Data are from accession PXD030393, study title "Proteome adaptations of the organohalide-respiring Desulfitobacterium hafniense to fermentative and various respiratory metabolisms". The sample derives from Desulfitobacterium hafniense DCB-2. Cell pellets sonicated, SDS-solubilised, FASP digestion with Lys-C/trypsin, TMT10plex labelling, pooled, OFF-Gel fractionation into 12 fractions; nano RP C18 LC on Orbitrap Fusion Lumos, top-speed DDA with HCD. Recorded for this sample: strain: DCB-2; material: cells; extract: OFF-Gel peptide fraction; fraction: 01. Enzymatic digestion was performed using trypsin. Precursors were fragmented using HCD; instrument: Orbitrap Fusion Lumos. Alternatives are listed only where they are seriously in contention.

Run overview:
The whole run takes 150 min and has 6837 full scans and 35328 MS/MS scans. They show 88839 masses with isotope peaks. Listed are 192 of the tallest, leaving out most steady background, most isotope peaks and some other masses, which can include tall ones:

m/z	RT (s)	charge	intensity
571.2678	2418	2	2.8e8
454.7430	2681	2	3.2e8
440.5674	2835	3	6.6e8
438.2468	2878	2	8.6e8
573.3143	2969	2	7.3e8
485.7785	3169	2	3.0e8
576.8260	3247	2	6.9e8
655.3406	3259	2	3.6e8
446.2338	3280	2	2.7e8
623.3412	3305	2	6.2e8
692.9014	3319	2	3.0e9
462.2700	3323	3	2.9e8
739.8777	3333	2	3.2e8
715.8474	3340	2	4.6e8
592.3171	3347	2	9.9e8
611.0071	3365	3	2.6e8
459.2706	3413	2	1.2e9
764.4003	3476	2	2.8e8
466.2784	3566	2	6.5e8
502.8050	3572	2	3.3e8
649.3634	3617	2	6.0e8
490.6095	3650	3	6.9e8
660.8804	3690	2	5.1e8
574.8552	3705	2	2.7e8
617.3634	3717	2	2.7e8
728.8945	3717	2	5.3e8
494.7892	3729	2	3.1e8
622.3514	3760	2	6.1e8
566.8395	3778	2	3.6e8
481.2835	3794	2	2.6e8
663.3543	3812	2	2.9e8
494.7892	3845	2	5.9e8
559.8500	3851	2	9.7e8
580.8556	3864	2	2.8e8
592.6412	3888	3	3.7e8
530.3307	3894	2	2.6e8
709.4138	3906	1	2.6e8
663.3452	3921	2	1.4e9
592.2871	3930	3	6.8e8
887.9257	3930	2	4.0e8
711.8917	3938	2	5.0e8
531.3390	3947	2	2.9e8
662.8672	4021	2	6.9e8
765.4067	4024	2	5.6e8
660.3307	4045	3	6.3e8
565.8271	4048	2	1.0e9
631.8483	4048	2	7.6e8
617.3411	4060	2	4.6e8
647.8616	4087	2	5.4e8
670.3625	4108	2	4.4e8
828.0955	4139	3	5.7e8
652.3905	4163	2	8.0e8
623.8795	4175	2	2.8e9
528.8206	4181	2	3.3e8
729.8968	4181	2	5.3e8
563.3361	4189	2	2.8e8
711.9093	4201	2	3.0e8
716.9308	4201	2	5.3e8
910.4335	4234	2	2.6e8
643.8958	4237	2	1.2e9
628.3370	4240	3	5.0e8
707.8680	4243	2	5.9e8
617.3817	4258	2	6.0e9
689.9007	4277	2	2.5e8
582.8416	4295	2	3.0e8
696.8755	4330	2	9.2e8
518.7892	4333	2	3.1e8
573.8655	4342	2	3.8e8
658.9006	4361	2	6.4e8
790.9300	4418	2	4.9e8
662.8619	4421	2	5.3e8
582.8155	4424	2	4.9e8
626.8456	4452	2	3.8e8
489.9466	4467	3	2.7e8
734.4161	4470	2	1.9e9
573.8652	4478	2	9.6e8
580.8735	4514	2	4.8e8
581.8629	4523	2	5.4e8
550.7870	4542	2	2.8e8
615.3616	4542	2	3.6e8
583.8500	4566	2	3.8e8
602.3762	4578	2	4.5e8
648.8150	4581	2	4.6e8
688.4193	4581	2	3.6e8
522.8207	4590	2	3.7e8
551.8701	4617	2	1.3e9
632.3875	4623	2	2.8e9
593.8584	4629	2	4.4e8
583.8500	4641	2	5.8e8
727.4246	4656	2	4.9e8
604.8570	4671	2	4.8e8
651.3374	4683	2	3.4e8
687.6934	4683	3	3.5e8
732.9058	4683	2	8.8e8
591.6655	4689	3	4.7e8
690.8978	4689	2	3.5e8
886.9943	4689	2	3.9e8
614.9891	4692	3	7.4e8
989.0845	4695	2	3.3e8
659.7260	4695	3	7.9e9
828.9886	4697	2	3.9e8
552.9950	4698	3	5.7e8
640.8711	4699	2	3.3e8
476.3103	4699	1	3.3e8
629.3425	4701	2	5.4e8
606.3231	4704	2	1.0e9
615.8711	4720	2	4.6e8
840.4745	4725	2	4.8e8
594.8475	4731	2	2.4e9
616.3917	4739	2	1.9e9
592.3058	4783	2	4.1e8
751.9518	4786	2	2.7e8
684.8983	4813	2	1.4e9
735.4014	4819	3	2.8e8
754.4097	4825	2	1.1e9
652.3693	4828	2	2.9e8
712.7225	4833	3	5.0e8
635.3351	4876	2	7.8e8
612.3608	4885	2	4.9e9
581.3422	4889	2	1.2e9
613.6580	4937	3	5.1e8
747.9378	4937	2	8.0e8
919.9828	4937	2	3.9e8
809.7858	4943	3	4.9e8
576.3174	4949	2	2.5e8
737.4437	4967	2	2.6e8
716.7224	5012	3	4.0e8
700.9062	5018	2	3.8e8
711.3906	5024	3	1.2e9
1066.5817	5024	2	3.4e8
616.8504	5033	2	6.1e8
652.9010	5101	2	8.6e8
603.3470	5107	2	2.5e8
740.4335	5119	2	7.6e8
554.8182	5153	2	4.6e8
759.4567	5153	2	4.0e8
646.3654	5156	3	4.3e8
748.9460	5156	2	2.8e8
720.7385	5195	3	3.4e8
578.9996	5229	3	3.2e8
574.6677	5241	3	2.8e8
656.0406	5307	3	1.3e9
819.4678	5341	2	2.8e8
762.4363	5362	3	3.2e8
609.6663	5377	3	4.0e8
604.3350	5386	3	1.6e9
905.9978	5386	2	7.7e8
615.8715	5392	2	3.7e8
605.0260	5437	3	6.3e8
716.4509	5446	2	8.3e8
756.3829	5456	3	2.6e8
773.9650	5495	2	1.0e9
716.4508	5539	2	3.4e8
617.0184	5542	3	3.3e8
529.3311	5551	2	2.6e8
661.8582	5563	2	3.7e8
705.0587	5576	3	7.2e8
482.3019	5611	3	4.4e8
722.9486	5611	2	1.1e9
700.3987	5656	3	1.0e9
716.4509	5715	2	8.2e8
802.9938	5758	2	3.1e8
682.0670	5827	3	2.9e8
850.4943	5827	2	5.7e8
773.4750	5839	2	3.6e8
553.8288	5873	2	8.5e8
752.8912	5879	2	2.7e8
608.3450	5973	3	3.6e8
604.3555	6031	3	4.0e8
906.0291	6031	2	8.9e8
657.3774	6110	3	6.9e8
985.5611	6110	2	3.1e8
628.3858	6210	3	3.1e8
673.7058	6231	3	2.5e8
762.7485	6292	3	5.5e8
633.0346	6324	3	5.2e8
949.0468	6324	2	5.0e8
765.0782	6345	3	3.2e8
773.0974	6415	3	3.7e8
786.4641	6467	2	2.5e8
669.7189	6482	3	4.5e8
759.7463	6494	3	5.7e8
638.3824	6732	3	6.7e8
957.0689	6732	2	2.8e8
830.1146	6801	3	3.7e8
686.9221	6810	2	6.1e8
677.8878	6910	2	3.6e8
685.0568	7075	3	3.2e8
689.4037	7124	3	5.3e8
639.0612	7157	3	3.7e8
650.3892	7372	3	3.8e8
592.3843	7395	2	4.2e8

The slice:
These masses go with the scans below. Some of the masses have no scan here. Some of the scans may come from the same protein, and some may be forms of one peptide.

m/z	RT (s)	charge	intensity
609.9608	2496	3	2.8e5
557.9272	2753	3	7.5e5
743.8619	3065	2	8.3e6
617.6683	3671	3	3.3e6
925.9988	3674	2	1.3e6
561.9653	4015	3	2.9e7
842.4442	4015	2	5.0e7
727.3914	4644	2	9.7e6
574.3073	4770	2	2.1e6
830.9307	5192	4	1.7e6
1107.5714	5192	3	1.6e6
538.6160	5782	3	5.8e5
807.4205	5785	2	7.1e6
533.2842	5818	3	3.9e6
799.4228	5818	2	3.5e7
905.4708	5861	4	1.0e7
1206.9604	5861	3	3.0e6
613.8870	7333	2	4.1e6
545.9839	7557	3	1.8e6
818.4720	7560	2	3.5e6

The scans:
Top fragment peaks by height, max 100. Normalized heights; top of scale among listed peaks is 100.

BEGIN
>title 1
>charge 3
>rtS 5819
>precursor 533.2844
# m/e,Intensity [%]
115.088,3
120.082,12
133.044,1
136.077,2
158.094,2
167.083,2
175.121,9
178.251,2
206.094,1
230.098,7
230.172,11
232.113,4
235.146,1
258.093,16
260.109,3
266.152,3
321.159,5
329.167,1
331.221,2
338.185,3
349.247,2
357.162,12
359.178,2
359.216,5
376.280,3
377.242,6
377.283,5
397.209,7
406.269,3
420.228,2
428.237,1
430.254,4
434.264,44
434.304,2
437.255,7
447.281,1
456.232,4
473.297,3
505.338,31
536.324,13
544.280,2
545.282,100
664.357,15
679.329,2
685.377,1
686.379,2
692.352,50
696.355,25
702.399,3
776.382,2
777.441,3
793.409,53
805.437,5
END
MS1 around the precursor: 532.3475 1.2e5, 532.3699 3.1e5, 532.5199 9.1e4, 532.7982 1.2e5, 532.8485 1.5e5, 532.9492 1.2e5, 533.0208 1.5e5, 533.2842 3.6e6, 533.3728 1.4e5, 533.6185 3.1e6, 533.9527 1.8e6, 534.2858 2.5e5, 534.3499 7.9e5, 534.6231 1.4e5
Candidate: (tmt)-EADFIPC(cam)VVYR
Confidence: 0.99
Lower-ranked matches: nothing close
What each peak is: F immonium (120.082) | C(cam) immonium (133.044) | Y immonium (136.077) | y1-NH3 (158.094) | y1 (175.121) | int. PC(cam)-CO (230.098) | intact tag (230.172) | int. C(cam)V-CO (232.113) | int. PC(cam) (258.093) | int. C(cam)V (260.109) | y2-NH3 (321.159) | a1 (331.221) | y2 (338.185) | int. PC(cam)V (357.162) | int. C(cam)VV (359.178) | b1 (359.216) | y6(2+) (397.209) | y3-NH3 (420.228) | b2 (430.254) | y3 (437.255) | int. PC(cam)VV (456.232) | y4 (536.324) | b3 (545.282) | a4 (664.357) | y5-NH3 (679.329) | b4 (692.352) | y5 (696.355) | y6-NH3 (776.382) | a5 (777.441) | y6 (793.409) | b5 (805.437)

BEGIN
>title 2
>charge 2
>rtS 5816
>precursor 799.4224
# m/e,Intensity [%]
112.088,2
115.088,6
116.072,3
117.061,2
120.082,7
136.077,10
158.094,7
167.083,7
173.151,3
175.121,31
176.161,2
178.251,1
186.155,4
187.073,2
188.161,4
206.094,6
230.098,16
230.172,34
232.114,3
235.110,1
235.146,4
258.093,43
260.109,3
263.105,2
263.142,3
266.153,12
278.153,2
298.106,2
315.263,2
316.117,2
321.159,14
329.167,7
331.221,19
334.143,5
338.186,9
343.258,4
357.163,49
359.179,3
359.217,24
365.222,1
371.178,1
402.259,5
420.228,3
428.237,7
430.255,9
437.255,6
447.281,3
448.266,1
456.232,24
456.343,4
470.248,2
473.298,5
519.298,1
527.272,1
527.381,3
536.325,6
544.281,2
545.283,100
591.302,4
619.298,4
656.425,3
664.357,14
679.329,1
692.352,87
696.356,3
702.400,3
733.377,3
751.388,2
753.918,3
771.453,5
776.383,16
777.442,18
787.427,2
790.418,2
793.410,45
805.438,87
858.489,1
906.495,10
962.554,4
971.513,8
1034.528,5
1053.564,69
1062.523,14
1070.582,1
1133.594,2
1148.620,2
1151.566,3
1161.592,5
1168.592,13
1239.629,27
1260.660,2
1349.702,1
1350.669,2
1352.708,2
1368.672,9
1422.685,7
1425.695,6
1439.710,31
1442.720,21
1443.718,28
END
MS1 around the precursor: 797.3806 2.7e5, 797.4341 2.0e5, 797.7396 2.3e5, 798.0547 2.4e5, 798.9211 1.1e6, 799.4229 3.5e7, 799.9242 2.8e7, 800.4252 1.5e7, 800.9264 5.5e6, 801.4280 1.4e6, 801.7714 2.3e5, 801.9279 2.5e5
The same neutral mass as scan 1, at another charge and at about the same time. Shared peaks include that scan's b4, b5, y1, y2, y3, y4, y5 and y6.
Candidate: (tmt)-EADFIPC(cam)VVYR
Confidence: 0.99
Lower-ranked matches: nothing close
What each peak is: R-NH3 immonium (112.088) | F immonium (120.082) | Y immonium (136.077) | y1-NH3 (158.094) | y1 (175.121) | int. AD (187.073) | int. PC(cam)-CO (230.098) | intact tag (230.172) | int. C(cam)V-CO (232.114) | int. DF-CO (235.110) | int. VY-CO (235.146) | int. PC(cam) (258.093) | int. C(cam)V (260.109) | int. DF (263.105) | int. VY (263.142) | y2-NH3 (321.159) | a1 (331.221) | int. ADF (334.143) | y2 (338.186) | int. PC(cam)V (357.163) | int. C(cam)VV (359.179) | b1 (359.217) | int. IPC(cam) (371.178) | a2 (402.259) | y3-NH3 (420.228) | b2 (430.255) | y3 (437.255) | int. PC(cam)VV (456.232) | int. IPC(cam)V (470.248) | y4-NH3 (519.298) | b3-H2O (527.272) | y4 (536.325) | b3 (545.283) | int. PC(cam)VVY (619.298) | a4 (664.357) | y5-NH3 (679.329) | b4 (692.352) | y5 (696.356) | y6-NH3 (776.383) | a5 (777.442) | b5-H2O (787.427) | parent-H2O(2+) (790.418) | y6 (793.410) | b5 (805.438) | y7 (906.495) | a7 (1034.528) | y8 (1053.564) | b7 (1062.523) | a8 (1133.594) | y9-NH3 (1151.566) | b8 (1161.592) | y9 (1168.592) | y10 (1239.629) | b9 (1260.660)

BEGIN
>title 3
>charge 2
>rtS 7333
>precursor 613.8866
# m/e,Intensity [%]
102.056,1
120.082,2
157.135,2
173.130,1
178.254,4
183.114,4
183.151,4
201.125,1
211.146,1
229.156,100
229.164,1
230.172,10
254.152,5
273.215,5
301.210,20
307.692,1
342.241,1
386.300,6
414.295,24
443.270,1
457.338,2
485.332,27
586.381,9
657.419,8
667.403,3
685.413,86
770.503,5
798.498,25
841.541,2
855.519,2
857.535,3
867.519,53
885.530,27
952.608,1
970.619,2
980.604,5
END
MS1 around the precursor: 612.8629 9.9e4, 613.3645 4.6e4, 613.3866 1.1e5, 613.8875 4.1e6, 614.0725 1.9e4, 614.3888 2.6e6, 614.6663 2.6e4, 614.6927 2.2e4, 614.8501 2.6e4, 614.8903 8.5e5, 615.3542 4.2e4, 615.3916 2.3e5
Candidate: (tmt)-AIAEAISLPL
Confidence: 0.99
Lower-ranked matches: nothing close
What each peak is: E immonium (102.056) | int. IS-CO (173.130) | int. IS-H2O (183.114) | int. IS (201.125) | y2-H2O (211.146) | y2 (229.156) | intact tag (230.172) | a1 (273.215) | b1 (301.210) | y3 (342.241) | a2 (386.300) | b2 (414.295) | a3 (457.338) | b3 (485.332) | a5 (657.419) | b5-H2O (667.403) | b5 (685.413) | a6 (770.503) | b6 (798.498) | a7 (857.535) | b7-H2O (867.519) | b7 (885.530) | b8-H2O (980.604)

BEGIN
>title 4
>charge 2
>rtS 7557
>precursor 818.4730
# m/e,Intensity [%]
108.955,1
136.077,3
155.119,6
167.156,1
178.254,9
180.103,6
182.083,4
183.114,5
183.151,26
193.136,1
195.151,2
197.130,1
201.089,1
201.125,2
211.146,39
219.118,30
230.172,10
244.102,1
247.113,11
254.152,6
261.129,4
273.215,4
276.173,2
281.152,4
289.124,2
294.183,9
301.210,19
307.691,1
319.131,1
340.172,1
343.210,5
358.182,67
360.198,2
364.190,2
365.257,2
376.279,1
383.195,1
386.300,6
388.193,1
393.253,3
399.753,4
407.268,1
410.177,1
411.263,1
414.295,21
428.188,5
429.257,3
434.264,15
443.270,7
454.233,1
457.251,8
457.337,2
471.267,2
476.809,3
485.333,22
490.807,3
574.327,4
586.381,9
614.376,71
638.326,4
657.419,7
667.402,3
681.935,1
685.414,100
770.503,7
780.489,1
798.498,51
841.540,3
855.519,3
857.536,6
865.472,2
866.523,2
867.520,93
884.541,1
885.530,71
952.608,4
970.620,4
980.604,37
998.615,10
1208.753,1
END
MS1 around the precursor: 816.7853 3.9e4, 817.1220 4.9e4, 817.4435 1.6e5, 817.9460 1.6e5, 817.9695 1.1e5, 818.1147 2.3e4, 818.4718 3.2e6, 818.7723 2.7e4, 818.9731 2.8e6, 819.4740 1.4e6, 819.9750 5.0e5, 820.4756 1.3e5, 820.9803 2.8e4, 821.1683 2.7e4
Compared with scan 3, this peptide measures about 409.17 Da heavier. Shared peaks include scan 3's b1, b2, b3, b5, b6 and b7. Moved by the same mass: scan 3's y2 to 638.326 (y5 here).
Candidate: (tmt)-AIAEAISLPLM(ox)VY
Confidence: 0.99
Lower-ranked matches: nothing close
What each peak is: Y immonium (136.077) | y1 (182.083) | int. IS-H2O (183.114) | int. LP-CO (183.151) | int. AE (201.089) | int. IS (201.125) | int. LP (211.146) | int. M(ox)V-CO (219.118) | intact tag (230.172) | int. M(ox)V (247.113) | int. LM(ox) (261.129) | a1 (273.215) | y2 (281.152) | b1 (301.210) | int. PLM(ox) (358.182) | int. LM(ox)V (360.198) | y3-CH4SO (364.190) | a2 (386.300) | y3-H2O (410.177) | int. ISLP (411.263) | b2 (414.295) | y3 (428.188) | int. PLM(ox)V (457.251) | a3 (457.337) | int. LPLM(ox) (471.267) | b3 (485.333) | y5-CH4SO (574.327) | a4 (586.381) | b4 (614.376) | y5 (638.326) | a5 (657.419) | b5-H2O (667.402) | b5 (685.414) | a6 (770.503) | b6-H2O (780.489) | b6 (798.498) | a7 (857.536) | b7-H2O (867.520) | b7 (885.530) | a8 (970.620) | b8-H2O (980.604) | b8 (998.615) | b10 (1208.753)

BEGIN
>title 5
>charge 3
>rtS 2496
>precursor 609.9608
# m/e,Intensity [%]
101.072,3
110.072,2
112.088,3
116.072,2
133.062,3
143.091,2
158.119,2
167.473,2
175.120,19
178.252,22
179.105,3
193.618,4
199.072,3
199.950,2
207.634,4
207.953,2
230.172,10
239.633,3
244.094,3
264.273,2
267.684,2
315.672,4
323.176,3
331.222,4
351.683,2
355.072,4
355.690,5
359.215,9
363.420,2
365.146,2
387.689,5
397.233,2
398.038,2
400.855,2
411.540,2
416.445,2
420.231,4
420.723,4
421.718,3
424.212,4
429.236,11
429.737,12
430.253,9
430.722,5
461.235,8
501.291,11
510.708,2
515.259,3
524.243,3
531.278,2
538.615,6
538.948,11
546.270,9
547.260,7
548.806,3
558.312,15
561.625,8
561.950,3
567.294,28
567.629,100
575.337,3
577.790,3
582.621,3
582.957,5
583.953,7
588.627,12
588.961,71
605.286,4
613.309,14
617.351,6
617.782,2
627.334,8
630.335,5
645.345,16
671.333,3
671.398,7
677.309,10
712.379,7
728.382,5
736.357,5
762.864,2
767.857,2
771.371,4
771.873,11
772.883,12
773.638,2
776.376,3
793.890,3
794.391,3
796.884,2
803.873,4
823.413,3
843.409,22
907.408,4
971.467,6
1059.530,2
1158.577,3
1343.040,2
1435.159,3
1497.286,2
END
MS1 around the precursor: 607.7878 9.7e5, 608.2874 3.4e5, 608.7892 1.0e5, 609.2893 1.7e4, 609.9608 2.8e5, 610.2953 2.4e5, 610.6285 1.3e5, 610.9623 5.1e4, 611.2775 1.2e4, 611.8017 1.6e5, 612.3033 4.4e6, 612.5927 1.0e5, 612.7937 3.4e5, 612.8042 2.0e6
Candidate: (tmt)-EAAGSM(ox)DQVSEM(ox)RR
Confidence: 0.99
Lower-ranked matches: nothing close
What each peak is: Q immonium (101.072) | R-NH3 immonium (112.088) | y1 (175.120) | y3-CH4SO(2+) (207.634) | intact tag (230.172) | y3(2+) (239.633) | y2 (331.222) | b1 (359.215) | y7-CH4SO(2+) (429.236) | b2 (430.253) | y7(2+) (461.235) | b3 (501.291) | b4 (558.312) | parent-CH4SO(3+) (588.627) | a5 (617.351) | b5-H2O (627.334) | y5-CH4SO (630.335) | b5 (645.345) | y5-NH3 (677.309) | b6-CH4SO (728.382) | y6-NH3 (776.376) | b7-CH4SO (843.409) | b7 (907.408) | b8-CH4SO (971.467)

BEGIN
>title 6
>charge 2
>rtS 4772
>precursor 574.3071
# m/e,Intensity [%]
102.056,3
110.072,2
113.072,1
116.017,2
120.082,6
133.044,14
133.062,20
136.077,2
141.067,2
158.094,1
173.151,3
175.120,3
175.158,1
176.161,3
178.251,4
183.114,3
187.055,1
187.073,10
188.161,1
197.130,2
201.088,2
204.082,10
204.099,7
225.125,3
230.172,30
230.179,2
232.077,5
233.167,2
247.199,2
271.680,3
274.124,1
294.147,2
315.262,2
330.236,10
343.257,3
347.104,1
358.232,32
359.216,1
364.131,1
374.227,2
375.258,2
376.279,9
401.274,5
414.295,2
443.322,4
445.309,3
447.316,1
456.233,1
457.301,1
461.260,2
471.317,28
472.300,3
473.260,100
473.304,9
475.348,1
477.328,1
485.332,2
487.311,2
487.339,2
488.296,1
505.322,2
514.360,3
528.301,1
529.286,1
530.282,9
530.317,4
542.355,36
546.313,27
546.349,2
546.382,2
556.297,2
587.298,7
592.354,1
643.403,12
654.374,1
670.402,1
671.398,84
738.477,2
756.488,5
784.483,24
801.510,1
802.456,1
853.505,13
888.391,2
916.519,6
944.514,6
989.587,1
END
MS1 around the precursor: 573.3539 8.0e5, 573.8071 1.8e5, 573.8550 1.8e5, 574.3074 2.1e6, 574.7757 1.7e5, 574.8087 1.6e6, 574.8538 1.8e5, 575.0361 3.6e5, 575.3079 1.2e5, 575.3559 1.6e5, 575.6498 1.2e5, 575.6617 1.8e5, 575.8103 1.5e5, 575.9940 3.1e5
Candidate: (tmt)-QLAELC(cam)AN
Confidence: 0.99
Lower-ranked matches: nothing close
What each peak is: E immonium (102.056) | C(cam) immonium (133.044) | y1 (133.062) | y2-NH3 (187.073) | int. AE (201.088) | int. C(cam)A-CO (204.082) | y2 (204.099) | intact tag (230.172) | int. C(cam)A (232.077) | int. LC(cam) (274.124) | a1 (330.236) | y3-NH3 (347.104) | b1 (358.232) | y3 (364.131) | a2 (443.322) | b2 (471.317) | a3 (514.360) | b3 (542.355) | a4 (643.403) | b4-NH3 (654.374) | b4 (671.398) | a5 (756.488) | b5 (784.483) | a6 (916.519) | b6 (944.514)

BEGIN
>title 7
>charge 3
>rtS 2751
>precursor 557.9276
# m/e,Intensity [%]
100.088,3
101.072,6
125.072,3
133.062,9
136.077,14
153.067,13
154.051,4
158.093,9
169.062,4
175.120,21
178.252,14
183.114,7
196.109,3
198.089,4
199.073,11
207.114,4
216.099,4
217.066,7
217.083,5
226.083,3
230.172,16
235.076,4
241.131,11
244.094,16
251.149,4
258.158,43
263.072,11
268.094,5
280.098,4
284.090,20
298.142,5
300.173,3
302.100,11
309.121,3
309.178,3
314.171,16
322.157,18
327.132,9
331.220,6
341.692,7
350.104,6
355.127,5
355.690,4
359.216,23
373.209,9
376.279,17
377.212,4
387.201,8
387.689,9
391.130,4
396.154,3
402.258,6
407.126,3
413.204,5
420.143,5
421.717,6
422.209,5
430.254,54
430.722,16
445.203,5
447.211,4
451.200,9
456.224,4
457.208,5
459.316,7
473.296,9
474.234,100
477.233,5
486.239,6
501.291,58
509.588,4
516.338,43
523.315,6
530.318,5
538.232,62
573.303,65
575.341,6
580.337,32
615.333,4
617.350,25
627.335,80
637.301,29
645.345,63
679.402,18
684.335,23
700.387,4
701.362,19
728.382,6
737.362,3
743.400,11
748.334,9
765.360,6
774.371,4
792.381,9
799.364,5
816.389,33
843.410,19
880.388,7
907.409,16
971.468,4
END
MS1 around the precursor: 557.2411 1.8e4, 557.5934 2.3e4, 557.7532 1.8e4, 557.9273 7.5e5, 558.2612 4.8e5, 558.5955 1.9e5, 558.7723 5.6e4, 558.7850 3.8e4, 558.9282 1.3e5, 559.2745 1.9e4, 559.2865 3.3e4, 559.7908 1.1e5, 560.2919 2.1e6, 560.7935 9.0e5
Relative to scan 5, this peptide measures about 156.10 Da lighter. Recurring here: that scan's b1, b2, b3, b5, b7 and y1.
Candidate: (tmt)-EAAGSM(ox)DQVSEM(ox)R
Confidence: 0.99
Lower-ranked matches: nothing close
What each peak is: Q immonium (101.072) | y2-NH3(2+) (153.067) | y1-NH3 (158.093) | y1 (175.120) | int. AGS-H2O (198.089) | int. AGS (216.099) | intact tag (230.172) | y2-CH4SO (258.158) | y2 (322.157) | a1 (331.220) | int. SM(ox)D (350.104) | b1 (359.216) | y3-CH4SO (387.201) | int. M(ox)DQ (391.130) | a2 (402.258) | int. GSM(ox)D (407.126) | b2 (430.254) | y3 (451.200) | a3 (473.296) | y4-CH4SO (474.234) | b3 (501.291) | y4 (538.232) | y5-CH4SO (573.303) | a5 (617.350) | b5-H2O (627.335) | y5 (637.301) | b5 (645.345) | y6-CH4SO (701.362) | b6-CH4SO (728.382) | y6-NH3 (748.334) | y6 (765.360) | b6-H2O (774.371) | b6 (792.381) | y7-CH4SO (816.389) | b7-CH4SO (843.410) | y7 (880.388) | b7 (907.409) | b8-CH4SO (971.468)

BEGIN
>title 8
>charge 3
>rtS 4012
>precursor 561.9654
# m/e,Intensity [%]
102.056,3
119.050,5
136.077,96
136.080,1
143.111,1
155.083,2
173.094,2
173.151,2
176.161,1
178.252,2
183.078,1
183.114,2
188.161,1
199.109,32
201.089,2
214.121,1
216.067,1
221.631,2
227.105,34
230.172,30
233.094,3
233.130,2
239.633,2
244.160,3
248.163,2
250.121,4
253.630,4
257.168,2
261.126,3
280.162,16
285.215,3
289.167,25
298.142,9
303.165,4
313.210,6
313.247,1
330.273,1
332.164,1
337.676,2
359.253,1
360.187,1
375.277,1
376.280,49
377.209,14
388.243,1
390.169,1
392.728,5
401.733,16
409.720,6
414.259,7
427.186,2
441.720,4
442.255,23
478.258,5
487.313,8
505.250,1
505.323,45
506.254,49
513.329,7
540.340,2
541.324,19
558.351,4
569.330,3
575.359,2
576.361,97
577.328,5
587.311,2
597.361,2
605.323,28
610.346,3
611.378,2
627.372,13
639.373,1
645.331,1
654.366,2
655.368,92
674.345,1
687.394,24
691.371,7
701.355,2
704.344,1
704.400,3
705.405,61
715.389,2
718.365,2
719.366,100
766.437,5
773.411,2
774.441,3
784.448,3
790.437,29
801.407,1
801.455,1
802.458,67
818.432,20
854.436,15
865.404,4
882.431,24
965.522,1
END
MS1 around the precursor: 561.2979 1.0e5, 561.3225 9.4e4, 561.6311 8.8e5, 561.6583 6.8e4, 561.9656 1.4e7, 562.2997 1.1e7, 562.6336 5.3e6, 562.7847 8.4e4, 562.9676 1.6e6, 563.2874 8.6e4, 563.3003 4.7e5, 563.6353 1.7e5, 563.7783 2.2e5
Candidate: (tmt)-M(ox)EVNYPEAEK(tmt)
Confidence: 0.99
Lower-ranked matches: nothing close
What each peak is: E immonium (102.056) | Y immonium (136.077) | int. EA-CO (173.094) | int. EA-H2O (183.078) | int. PE-CO (199.109) | int. EA (201.089) | int. VN (214.121) | int. PE (227.105) | intact tag (230.172) | int. YP-CO (233.130) | y2-H2O(2+) (244.160) | int. YP (261.126) | int. PEA (298.142) | y1-NH3 (359.253) | y1 (376.280) | b1 (377.209) | int. YPE (390.169) | y5-H2O(2+) (392.728) | y5(2+) (401.733) | int. PEAE (427.186) | b2-CH4SO (442.255) | a2 (478.258) | y2-H2O (487.313) | y2 (505.323) | b2 (506.254) | b3-CH4SO (541.324) | y3-H2O (558.351) | y3 (576.361) | a3 (577.328) | b3-H2O (587.311) | b3 (605.323) | b4-CH4SO (655.368) | y4-H2O (687.394) | a4 (691.371) | b4-H2O (701.355) | y4 (705.405) | b4 (719.366) | y5-H2O (784.448) | y5 (802.458) | b5-CH4SO (818.432) | a5 (854.436) | b5-NH3 (865.404) | b5 (882.431) | y6 (965.522)

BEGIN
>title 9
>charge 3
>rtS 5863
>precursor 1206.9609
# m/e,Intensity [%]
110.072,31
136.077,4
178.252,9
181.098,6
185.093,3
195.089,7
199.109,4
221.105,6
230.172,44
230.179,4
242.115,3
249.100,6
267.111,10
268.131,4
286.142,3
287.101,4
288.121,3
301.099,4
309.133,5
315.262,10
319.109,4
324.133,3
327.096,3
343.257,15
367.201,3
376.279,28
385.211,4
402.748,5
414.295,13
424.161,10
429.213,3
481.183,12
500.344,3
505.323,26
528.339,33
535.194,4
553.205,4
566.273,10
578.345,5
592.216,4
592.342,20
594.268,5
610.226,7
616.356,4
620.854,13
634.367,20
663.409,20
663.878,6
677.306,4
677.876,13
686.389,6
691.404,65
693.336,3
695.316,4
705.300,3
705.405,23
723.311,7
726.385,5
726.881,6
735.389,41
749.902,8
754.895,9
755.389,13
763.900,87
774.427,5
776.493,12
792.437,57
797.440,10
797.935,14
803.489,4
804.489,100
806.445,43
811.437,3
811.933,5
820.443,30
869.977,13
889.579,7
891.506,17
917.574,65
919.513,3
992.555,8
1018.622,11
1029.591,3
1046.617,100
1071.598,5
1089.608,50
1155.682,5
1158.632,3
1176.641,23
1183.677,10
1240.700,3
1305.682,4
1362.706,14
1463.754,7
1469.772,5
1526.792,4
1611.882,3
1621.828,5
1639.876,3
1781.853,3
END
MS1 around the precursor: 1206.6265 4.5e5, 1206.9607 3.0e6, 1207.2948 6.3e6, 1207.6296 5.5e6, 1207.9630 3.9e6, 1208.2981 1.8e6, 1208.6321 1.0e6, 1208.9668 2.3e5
Candidate: (tmt)-LANYLIEHGNDGIVVC(cam)GTTGESPTVSAEEK(tmt)
Confidence: 0.99
Lower-ranked matches: nothing close
What each peak is: H immonium (110.072) | Y immonium (136.077) | int. PT-H2O (181.098) | int. SP (185.093) | int. HG (195.089) | int. PT (199.109) | intact tag (230.172) | int. EH-H2O (249.100) | int. EH (267.111) | int. DGI (286.142) | int. GND (287.101) | int. TGE (288.121) | int. C(cam)GT-H2O (301.099) | int. HGN (309.133) | a1 (315.262) | int. C(cam)GT (319.109) | int. EHG (324.133) | b1 (343.257) | y1 (376.279) | int. DGIV (385.211) | b2 (414.295) | int. HGND (424.161) | a3 (500.344) | y2 (505.323) | b3 (528.339) | b8(2+) (592.342) | y3-H2O (616.356) | b9(2+) (620.854) | y3 (634.367) | a4 (663.409) | b10(2+) (677.876) | b4 (691.404) | y4 (705.405) | b11-H2O(2+) (726.385) | b11-NH3(2+) (726.881) | b11(2+) (735.389) | b12-H2O(2+) (754.895) | b12-NH3(2+) (755.389) | b12(2+) (763.900) | y5-H2O (774.427) | a5 (776.493) | y5 (792.437) | b5 (804.489) | b13-H2O(2+) (811.437) | b13-NH3(2+) (811.933) | b13(2+) (820.443) | b14(2+) (869.977) | a6 (889.579) | y6 (891.506) | b6 (917.574) | b15(2+) (919.513) | y7 (992.555) | a7 (1018.622) | b7-NH3 (1029.591) | b7 (1046.617) | y8-H2O (1071.598) | y8 (1089.608) | a8 (1155.682) | y9-H2O (1158.632) | y9 (1176.641) | b8 (1183.677) | b9 (1240.700) | y10 (1305.682) | y11 (1362.706) | y12 (1463.754) | b11 (1469.772) | b12 (1526.792) | a13 (1611.882) | y14 (1621.828) | b13 (1639.876) | y15 (1781.853)

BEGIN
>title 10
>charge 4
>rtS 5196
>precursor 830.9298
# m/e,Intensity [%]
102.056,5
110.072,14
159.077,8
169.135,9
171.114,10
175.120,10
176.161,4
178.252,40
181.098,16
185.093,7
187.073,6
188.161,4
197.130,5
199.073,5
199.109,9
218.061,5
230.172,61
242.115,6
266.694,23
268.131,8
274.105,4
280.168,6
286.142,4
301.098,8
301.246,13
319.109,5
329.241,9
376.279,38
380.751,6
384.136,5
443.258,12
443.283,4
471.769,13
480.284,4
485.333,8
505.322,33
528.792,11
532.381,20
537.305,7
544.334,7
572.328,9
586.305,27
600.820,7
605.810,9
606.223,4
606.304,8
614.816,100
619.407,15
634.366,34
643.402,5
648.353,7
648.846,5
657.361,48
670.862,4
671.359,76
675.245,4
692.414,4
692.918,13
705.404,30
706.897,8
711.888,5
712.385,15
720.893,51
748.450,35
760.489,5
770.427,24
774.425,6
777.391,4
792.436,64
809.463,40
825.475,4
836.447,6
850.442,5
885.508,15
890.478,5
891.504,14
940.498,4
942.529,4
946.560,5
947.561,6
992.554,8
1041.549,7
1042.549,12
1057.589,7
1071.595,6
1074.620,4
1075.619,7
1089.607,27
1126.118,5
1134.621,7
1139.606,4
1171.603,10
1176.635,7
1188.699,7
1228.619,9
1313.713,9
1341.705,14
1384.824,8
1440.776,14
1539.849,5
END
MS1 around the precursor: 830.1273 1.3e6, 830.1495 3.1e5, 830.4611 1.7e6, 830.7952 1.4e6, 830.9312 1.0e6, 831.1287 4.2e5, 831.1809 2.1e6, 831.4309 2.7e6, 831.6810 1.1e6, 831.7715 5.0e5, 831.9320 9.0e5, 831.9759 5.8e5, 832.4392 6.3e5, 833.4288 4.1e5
Compared with scan 9, this peptide measures about 298.17 Da lighter. Recurring here: that scan's y2, y3, y4, y5, y6, y7, y8 and y9. Shifted by that mass, divided by the ion's charge: that scan's b6 to 619.407 (b3 here), b7 to 748.450 (b4 here), b8 to 885.508 (b5 here), b8(2+) to 443.258 (b5(2+) here), b9 to 942.529 (b6 here).
Candidate: (tmt)-YLIEHGNDGIVVC(cam)GTTGESPTVSAEEK(tmt)
Confidence: 0.99
Lower-ranked matches: nothing close
What each peak is: E immonium (102.056) | H immonium (110.072) | int. GT (159.077) | int. GI (171.114) | int. PT-H2O (181.098) | int. SP (185.093) | int. GE (187.073) | int. PT (199.109) | int. C(cam)G (218.061) | intact tag (230.172) | int. GES (274.105) | int. DGI (286.142) | int. C(cam)GT-H2O (301.098) | int. C(cam)GT (319.109) | y1 (376.279) | b5(2+) (443.258) | b6(2+) (471.769) | y2 (505.322) | b7(2+) (528.792) | b8(2+) (586.305) | b9-H2O(2+) (605.810) | b9-NH3(2+) (606.304) | b9(2+) (614.816) | b3 (619.407) | y3 (634.366) | b10(2+) (671.359) | y4 (705.404) | b11-H2O(2+) (711.888) | b11-NH3(2+) (712.385) | b11(2+) (720.893) | b4 (748.450) | b12(2+) (770.427) | y5-H2O (774.425) | y5 (792.436) | b13(2+) (850.442) | b5 (885.508) | y6 (891.504) | b6 (942.529) | y7 (992.554) | y8-H2O (1071.595) | y8 (1089.607) | b8 (1171.603) | y9 (1176.635) | b9 (1228.619) | a10 (1313.713) | b10 (1341.705) | b11 (1440.776) | b12 (1539.849)

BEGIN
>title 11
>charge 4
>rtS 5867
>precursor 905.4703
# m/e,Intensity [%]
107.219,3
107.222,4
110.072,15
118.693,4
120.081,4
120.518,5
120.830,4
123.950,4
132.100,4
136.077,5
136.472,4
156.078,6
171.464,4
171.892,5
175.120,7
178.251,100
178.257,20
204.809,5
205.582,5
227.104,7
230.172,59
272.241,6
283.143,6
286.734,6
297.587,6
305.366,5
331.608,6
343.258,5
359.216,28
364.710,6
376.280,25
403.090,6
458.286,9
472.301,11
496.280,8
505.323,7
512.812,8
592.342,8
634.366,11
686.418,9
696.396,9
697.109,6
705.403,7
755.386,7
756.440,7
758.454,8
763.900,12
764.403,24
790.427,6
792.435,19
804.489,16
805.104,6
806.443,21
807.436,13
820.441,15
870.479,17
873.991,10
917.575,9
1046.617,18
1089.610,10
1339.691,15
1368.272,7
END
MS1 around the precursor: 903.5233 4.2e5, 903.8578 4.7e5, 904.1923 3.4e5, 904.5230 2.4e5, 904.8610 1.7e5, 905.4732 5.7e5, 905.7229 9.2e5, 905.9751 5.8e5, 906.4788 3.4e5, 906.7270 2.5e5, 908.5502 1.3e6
The same neutral mass as scan 9, in a different charge state and at about the same time. Recurring here: that scan's b12(2+), b13(2+), y1, y2, y3, y4, y5 and y8.
Candidate: (tmt)-LANYLIEHGNDGIVVC(cam)GTTGESPTVSAEEK(tmt)
Confidence: 0.90
Lower-ranked matches: nothing close
What each peak is: H immonium (110.072) | Y immonium (136.077) | intact tag (230.172) | b1 (343.258) | y1 (376.280) | y2 (505.323) | b8(2+) (592.342) | y3 (634.366) | y4 (705.403) | b12-NH3(2+) (755.386) | b12(2+) (763.900) | y5 (792.435) | b5 (804.489) | b13(2+) (820.441) | b6 (917.575) | b7 (1046.617) | y8 (1089.610)

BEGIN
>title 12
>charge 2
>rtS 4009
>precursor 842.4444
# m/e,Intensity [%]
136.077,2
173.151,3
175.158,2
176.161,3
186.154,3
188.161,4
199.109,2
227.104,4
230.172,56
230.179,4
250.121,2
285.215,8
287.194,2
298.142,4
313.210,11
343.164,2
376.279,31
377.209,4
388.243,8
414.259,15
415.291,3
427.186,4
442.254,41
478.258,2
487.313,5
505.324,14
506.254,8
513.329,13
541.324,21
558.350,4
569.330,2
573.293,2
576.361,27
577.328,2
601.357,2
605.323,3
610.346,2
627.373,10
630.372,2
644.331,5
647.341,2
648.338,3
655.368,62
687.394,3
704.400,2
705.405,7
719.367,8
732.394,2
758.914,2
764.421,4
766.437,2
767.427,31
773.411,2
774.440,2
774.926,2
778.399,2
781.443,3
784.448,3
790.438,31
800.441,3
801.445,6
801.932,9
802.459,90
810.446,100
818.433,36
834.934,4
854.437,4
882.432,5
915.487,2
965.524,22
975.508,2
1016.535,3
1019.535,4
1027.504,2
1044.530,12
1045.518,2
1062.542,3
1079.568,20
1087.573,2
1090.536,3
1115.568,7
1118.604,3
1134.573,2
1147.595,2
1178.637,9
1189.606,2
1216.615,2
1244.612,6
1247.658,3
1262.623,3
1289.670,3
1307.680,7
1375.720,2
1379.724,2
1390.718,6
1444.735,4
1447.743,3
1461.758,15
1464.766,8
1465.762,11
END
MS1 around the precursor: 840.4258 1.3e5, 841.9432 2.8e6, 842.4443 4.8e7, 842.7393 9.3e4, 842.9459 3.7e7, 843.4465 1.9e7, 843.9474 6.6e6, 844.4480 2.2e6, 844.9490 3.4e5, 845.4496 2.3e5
The same neutral mass as scan 8, at another charge and at about the same time. Recurring here: scan 8's b4, b5, y1, y2, y3, y4, y5 and y6.
Candidate: (tmt)-M(ox)EVNYPEAEK(tmt)
Confidence: 0.99
Lower-ranked matches: nothing close
What each peak is: Y immonium (136.077) | intact tag (230.172) | int. PEA (298.142) | int. EVN (343.164) | y1 (376.279) | b1 (377.209) | int. PEAE (427.186) | b2-CH4SO (442.254) | a2 (478.258) | y2-H2O (487.313) | y2 (505.324) | b2 (506.254) | b3-CH4SO (541.324) | y3-H2O (558.350) | y3 (576.361) | a3 (577.328) | b3 (605.323) | b4-CH4SO (655.368) | y4-H2O (687.394) | y4 (705.405) | b4 (719.367) | y5-H2O (784.448) | y5 (802.459) | parent-CH4SO(2+) (810.446) | b5-CH4SO (818.433) | a5 (854.437) | b5 (882.432) | b6-CH4SO (915.487) | y6 (965.524) | b7-CH4SO (1044.530) | y7-NH3 (1062.542) | y7 (1079.568) | b8-CH4SO (1115.568) | y8 (1178.637) | b9-CH4SO (1244.612) | y9-H2O (1289.670) | y9 (1307.680)

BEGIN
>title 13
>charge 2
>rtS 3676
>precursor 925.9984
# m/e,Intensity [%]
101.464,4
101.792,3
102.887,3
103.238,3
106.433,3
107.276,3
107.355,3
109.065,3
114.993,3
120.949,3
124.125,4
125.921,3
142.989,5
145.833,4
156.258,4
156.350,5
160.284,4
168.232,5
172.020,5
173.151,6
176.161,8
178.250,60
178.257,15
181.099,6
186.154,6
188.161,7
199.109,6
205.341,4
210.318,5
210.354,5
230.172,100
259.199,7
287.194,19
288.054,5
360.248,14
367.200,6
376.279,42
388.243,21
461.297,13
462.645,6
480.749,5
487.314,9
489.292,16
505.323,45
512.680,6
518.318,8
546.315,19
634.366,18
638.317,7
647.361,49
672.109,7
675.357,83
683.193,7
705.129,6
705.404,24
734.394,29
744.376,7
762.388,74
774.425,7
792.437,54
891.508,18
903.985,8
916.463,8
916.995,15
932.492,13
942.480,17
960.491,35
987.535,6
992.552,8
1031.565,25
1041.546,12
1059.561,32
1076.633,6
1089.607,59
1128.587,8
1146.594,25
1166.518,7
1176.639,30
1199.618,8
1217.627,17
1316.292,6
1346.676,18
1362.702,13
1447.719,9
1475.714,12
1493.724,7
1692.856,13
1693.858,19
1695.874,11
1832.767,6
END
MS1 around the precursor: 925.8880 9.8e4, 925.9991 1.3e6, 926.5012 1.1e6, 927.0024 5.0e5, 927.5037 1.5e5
Relative to scan 10, the neutral mass is about 1469.71 Da lighter. Recurring here: scan 10's y2, y3, y4, y5, y6, y7, y8 and y9.
Candidate: (tmt)-GTTGESPTVSAEEK(tmt)
Confidence: 0.99
Lower-ranked matches: nothing close
What each peak is: int. PT-H2O (181.099) | int. PT (199.109) | intact tag (230.172) | a1 (259.199) | b1 (287.194) | a2 (360.248) | y1 (376.279) | b2 (388.243) | a3 (461.297) | y2-H2O (487.314) | b3 (489.292) | y2 (505.323) | a4 (518.318) | b4 (546.315) | y3 (634.366) | a5 (647.361) | b5 (675.357) | y4 (705.404) | a6 (734.394) | b6-H2O (744.376) | b6 (762.388) | y5-H2O (774.425) | y5 (792.437) | y6 (891.508) | parent-H2O(2+) (916.995) | a8 (932.492) | b8-H2O (942.480) | b8 (960.491) | y7 (992.552) | a9 (1031.565) | b9-H2O (1041.546) | b9 (1059.561) | y8 (1089.607) | b10-H2O (1128.587) | b10 (1146.594) | y9 (1176.639) | b11-H2O (1199.618) | b11 (1217.627) | b12 (1346.676) | y11 (1362.702) | a13 (1447.719) | b13 (1475.714)

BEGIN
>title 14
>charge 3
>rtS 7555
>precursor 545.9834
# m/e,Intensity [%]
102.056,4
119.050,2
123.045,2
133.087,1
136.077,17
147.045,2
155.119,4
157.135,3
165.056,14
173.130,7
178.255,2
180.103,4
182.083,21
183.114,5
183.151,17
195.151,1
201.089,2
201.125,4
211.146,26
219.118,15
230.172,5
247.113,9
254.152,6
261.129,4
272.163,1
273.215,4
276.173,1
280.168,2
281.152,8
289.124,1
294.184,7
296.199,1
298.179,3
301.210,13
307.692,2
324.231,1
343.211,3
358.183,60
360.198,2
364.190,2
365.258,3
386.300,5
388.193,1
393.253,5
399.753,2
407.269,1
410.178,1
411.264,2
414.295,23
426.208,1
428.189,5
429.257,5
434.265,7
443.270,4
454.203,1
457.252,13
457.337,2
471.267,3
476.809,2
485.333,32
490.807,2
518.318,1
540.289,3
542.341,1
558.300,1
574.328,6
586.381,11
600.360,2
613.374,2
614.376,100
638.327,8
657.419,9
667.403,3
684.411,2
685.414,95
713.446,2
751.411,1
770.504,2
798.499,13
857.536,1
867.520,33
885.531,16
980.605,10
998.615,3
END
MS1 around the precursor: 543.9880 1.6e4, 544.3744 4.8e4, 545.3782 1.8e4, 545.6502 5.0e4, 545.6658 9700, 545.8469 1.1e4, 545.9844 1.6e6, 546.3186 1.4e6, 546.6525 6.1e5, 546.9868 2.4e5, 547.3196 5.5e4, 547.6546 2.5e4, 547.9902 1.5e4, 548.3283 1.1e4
The same neutral mass as scan 4, at another charge and at about the same time. Recurring here: that scan's b5, b6, b7, b8, y1, y2, y3 and y5.
Candidate: (tmt)-AIAEAISLPLM(ox)VY
Confidence: 0.98
Lower-ranked matches: nothing close
What each peak is: E immonium (102.056) | Y immonium (136.077) | int. IS-CO (173.130) | y1 (182.083) | int. IS-H2O (183.114) | int. LP-CO (183.151) | int. AE (201.089) | int. IS (201.125) | int. LP (211.146) | int. M(ox)V-CO (219.118) | intact tag (230.172) | int. M(ox)V (247.113) | int. AIS-H2O (254.152) | int. LM(ox) (261.129) | int. AIS (272.163) | a1 (273.215) | int. SLP-H2O (280.168) | y2 (281.152) | int. SLP (298.179) | b1 (301.210) | int. LPL (324.231) | int. PLM(ox) (358.183) | int. LM(ox)V (360.198) | y3-CH4SO (364.190) | a2 (386.300) | y3-H2O (410.178) | int. ISLP (411.264) | b2 (414.295) | y3 (428.189) | int. PLM(ox)V (457.252) | a3 (457.337) | int. LPLM(ox) (471.267) | b3 (485.333) | y5-CH4SO (574.328) | a4 (586.381) | b4 (614.376) | y5 (638.327) | a5 (657.419) | b5-H2O (667.403) | b5 (685.414) | y6 (751.411) | a6 (770.504) | b6 (798.499) | a7 (857.536) | b7-H2O (867.520) | b7 (885.531) | b8-H2O (980.605) | b8 (998.615)

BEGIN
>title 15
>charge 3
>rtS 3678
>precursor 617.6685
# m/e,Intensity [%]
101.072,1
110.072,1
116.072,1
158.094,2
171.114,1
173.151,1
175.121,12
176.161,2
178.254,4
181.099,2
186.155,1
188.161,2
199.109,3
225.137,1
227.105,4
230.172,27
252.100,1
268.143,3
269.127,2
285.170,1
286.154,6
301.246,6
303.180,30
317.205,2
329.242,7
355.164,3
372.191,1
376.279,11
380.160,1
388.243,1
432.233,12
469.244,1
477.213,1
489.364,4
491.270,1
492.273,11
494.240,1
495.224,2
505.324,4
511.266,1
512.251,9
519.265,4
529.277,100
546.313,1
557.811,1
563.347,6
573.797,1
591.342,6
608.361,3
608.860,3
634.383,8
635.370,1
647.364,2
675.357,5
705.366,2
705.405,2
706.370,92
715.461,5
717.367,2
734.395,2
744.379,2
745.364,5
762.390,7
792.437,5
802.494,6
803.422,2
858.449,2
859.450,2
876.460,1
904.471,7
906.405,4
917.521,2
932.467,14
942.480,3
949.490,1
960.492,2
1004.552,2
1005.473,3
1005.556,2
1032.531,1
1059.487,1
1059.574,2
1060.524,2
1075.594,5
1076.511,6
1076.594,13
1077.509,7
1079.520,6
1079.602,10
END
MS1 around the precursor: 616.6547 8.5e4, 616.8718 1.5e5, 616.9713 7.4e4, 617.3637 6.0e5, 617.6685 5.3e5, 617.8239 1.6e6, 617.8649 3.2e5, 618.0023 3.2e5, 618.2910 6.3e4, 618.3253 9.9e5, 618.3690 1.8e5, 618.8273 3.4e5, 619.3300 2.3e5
The same neutral mass as scan 13, in a different charge state and at about the same time. Recurring here: that scan's b4, b5, b6, b8, y1, y2, y4 and y5.
Candidate: (tmt)-GTTGESPTVSAEEK(tmt)
Confidence: 0.90
Lower-ranked matches: nothing close
What each peak is: intact tag (230.172) | y1 (376.279) | b2 (388.243) | y2 (505.324) | b4 (546.313) | a5 (647.364) | b5 (675.357) | y4 (705.405) | a6 (734.395) | b6-H2O (744.379) | b6 (762.390) | y5 (792.437) | b7 (859.450) | b8-H2O (942.480) | b8 (960.492)

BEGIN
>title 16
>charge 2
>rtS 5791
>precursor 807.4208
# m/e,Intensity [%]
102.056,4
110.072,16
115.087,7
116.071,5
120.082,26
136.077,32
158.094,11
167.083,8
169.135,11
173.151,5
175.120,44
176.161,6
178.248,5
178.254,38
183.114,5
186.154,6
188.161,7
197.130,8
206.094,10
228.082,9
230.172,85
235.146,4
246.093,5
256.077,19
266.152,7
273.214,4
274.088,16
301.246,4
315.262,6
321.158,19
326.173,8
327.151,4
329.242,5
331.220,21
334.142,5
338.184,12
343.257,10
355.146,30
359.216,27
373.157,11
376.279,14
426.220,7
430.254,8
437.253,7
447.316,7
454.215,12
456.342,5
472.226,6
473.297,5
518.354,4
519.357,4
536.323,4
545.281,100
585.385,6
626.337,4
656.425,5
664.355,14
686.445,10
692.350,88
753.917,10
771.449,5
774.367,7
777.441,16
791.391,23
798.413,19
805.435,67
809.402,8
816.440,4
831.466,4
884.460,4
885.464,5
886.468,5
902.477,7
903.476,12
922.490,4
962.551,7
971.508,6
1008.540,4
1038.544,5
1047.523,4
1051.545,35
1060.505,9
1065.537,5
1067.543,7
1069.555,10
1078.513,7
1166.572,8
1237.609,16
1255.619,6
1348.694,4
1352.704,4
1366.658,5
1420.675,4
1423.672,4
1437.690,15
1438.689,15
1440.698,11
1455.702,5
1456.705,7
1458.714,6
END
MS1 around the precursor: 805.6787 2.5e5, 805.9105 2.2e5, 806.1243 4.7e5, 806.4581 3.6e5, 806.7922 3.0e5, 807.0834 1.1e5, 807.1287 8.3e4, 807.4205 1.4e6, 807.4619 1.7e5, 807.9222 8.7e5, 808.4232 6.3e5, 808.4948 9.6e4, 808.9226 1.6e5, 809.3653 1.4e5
Relative to scan 1, this peptide measures about 16.00 Da heavier. Recurring here: that scan's b2, b3, b4, b5, y1, y2, y3 and y4. Shifted by that mass: that scan's y6 to 809.402.
Candidate: (tmt)-EADFIP(ox)C(cam)VVYR
Confidence: 0.90
Lower-ranked matches: nothing close
What each peak is: E immonium (102.056) | F immonium (120.082) | Y immonium (136.077) | y1-NH3 (158.094) | y1 (175.120) | intact tag (230.172) | int. P(ox)C(cam)-CO (246.093) | int. P(ox)C(cam) (274.088) | y2-NH3 (321.158) | a1 (331.220) | int. ADF (334.142) | y2 (338.184) | b1 (359.216) | int. P(ox)C(cam)V (373.157) | b2 (430.254) | y3 (437.253) | int. P(ox)C(cam)VV (472.226) | y4 (536.323) | b3 (545.281) | a4 (664.355) | b4 (692.350) | a5 (777.441) | parent-H2O(2+) (798.413) | b5 (805.435) | y6 (809.402) | y7 (922.490) | b7-H2O (1060.505) | y8 (1069.555) | b7 (1078.513) | y9-H2O (1166.572) | y10-H2O (1237.609) | y10 (1255.619)

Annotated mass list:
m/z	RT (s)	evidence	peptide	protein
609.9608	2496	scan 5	(tmt)-EAAGSM(ox)DQVSEM(ox)RR	dapA
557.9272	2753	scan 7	(tmt)-EAAGSM(ox)DQVSEM(ox)R	dapA
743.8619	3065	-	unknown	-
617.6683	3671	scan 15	(tmt)-GTTGESPTVSAEEK(tmt)	dapA
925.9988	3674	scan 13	(tmt)-GTTGESPTVSAEEK(tmt)	dapA
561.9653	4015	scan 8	(tmt)-M(ox)EVNYPEAEK(tmt)	dapA
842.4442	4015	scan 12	(tmt)-M(ox)EVNYPEAEK(tmt)	dapA
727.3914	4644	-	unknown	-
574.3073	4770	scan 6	(tmt)-QLAELC(cam)AN	Single-stranded DNA-binding protein (B8G0J3)
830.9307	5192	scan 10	(tmt)-YLIEHGNDGIVVC(cam)GTTGESPTVSAEEK(tmt)	dapA
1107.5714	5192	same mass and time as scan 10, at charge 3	(tmt)-YLIEHGNDGIVVC(cam)GTTGESPTVSAEEK(tmt)	dapA
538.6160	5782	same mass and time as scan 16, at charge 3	(tmt)-EADFIP(ox)C(cam)VVYR	Single-stranded DNA-binding protein (B8G0J3)
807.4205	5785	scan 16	(tmt)-EADFIP(ox)C(cam)VVYR	Single-stranded DNA-binding protein (B8G0J3)
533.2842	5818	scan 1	(tmt)-EADFIPC(cam)VVYR	Single-stranded DNA-binding protein (B8G0J3)
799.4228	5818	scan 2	(tmt)-EADFIPC(cam)VVYR	Single-stranded DNA-binding protein (B8G0J3)
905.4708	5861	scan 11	(tmt)-LANYLIEHGNDGIVVC(cam)GTTGESPTVSAEEK(tmt)	dapA
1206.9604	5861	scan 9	(tmt)-LANYLIEHGNDGIVVC(cam)GTTGESPTVSAEEK(tmt)	dapA
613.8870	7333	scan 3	(tmt)-AIAEAISLPL	dapA
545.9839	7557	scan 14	(tmt)-AIAEAISLPLM(ox)VY	dapA
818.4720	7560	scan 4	(tmt)-AIAEAISLPLM(ox)VY	dapA

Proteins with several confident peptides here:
- Scans 1, 2, 6 and 16: 2 peptides of Single-stranded DNA-binding protein (Dhaf_4935, B8G0J3). These scans cover residues 45-63 of its 137 residues.
- Scans 3, 4, 5, 7, 8, 9, 10, 11, 12, 13, 14 and 15: 8 peptides of 4-hydroxy-tetrahydrodipicolinate synthase (dapA, B8FQY8). These scans cover residues 18-57, 122-134 and 163-176 of its 291 residues.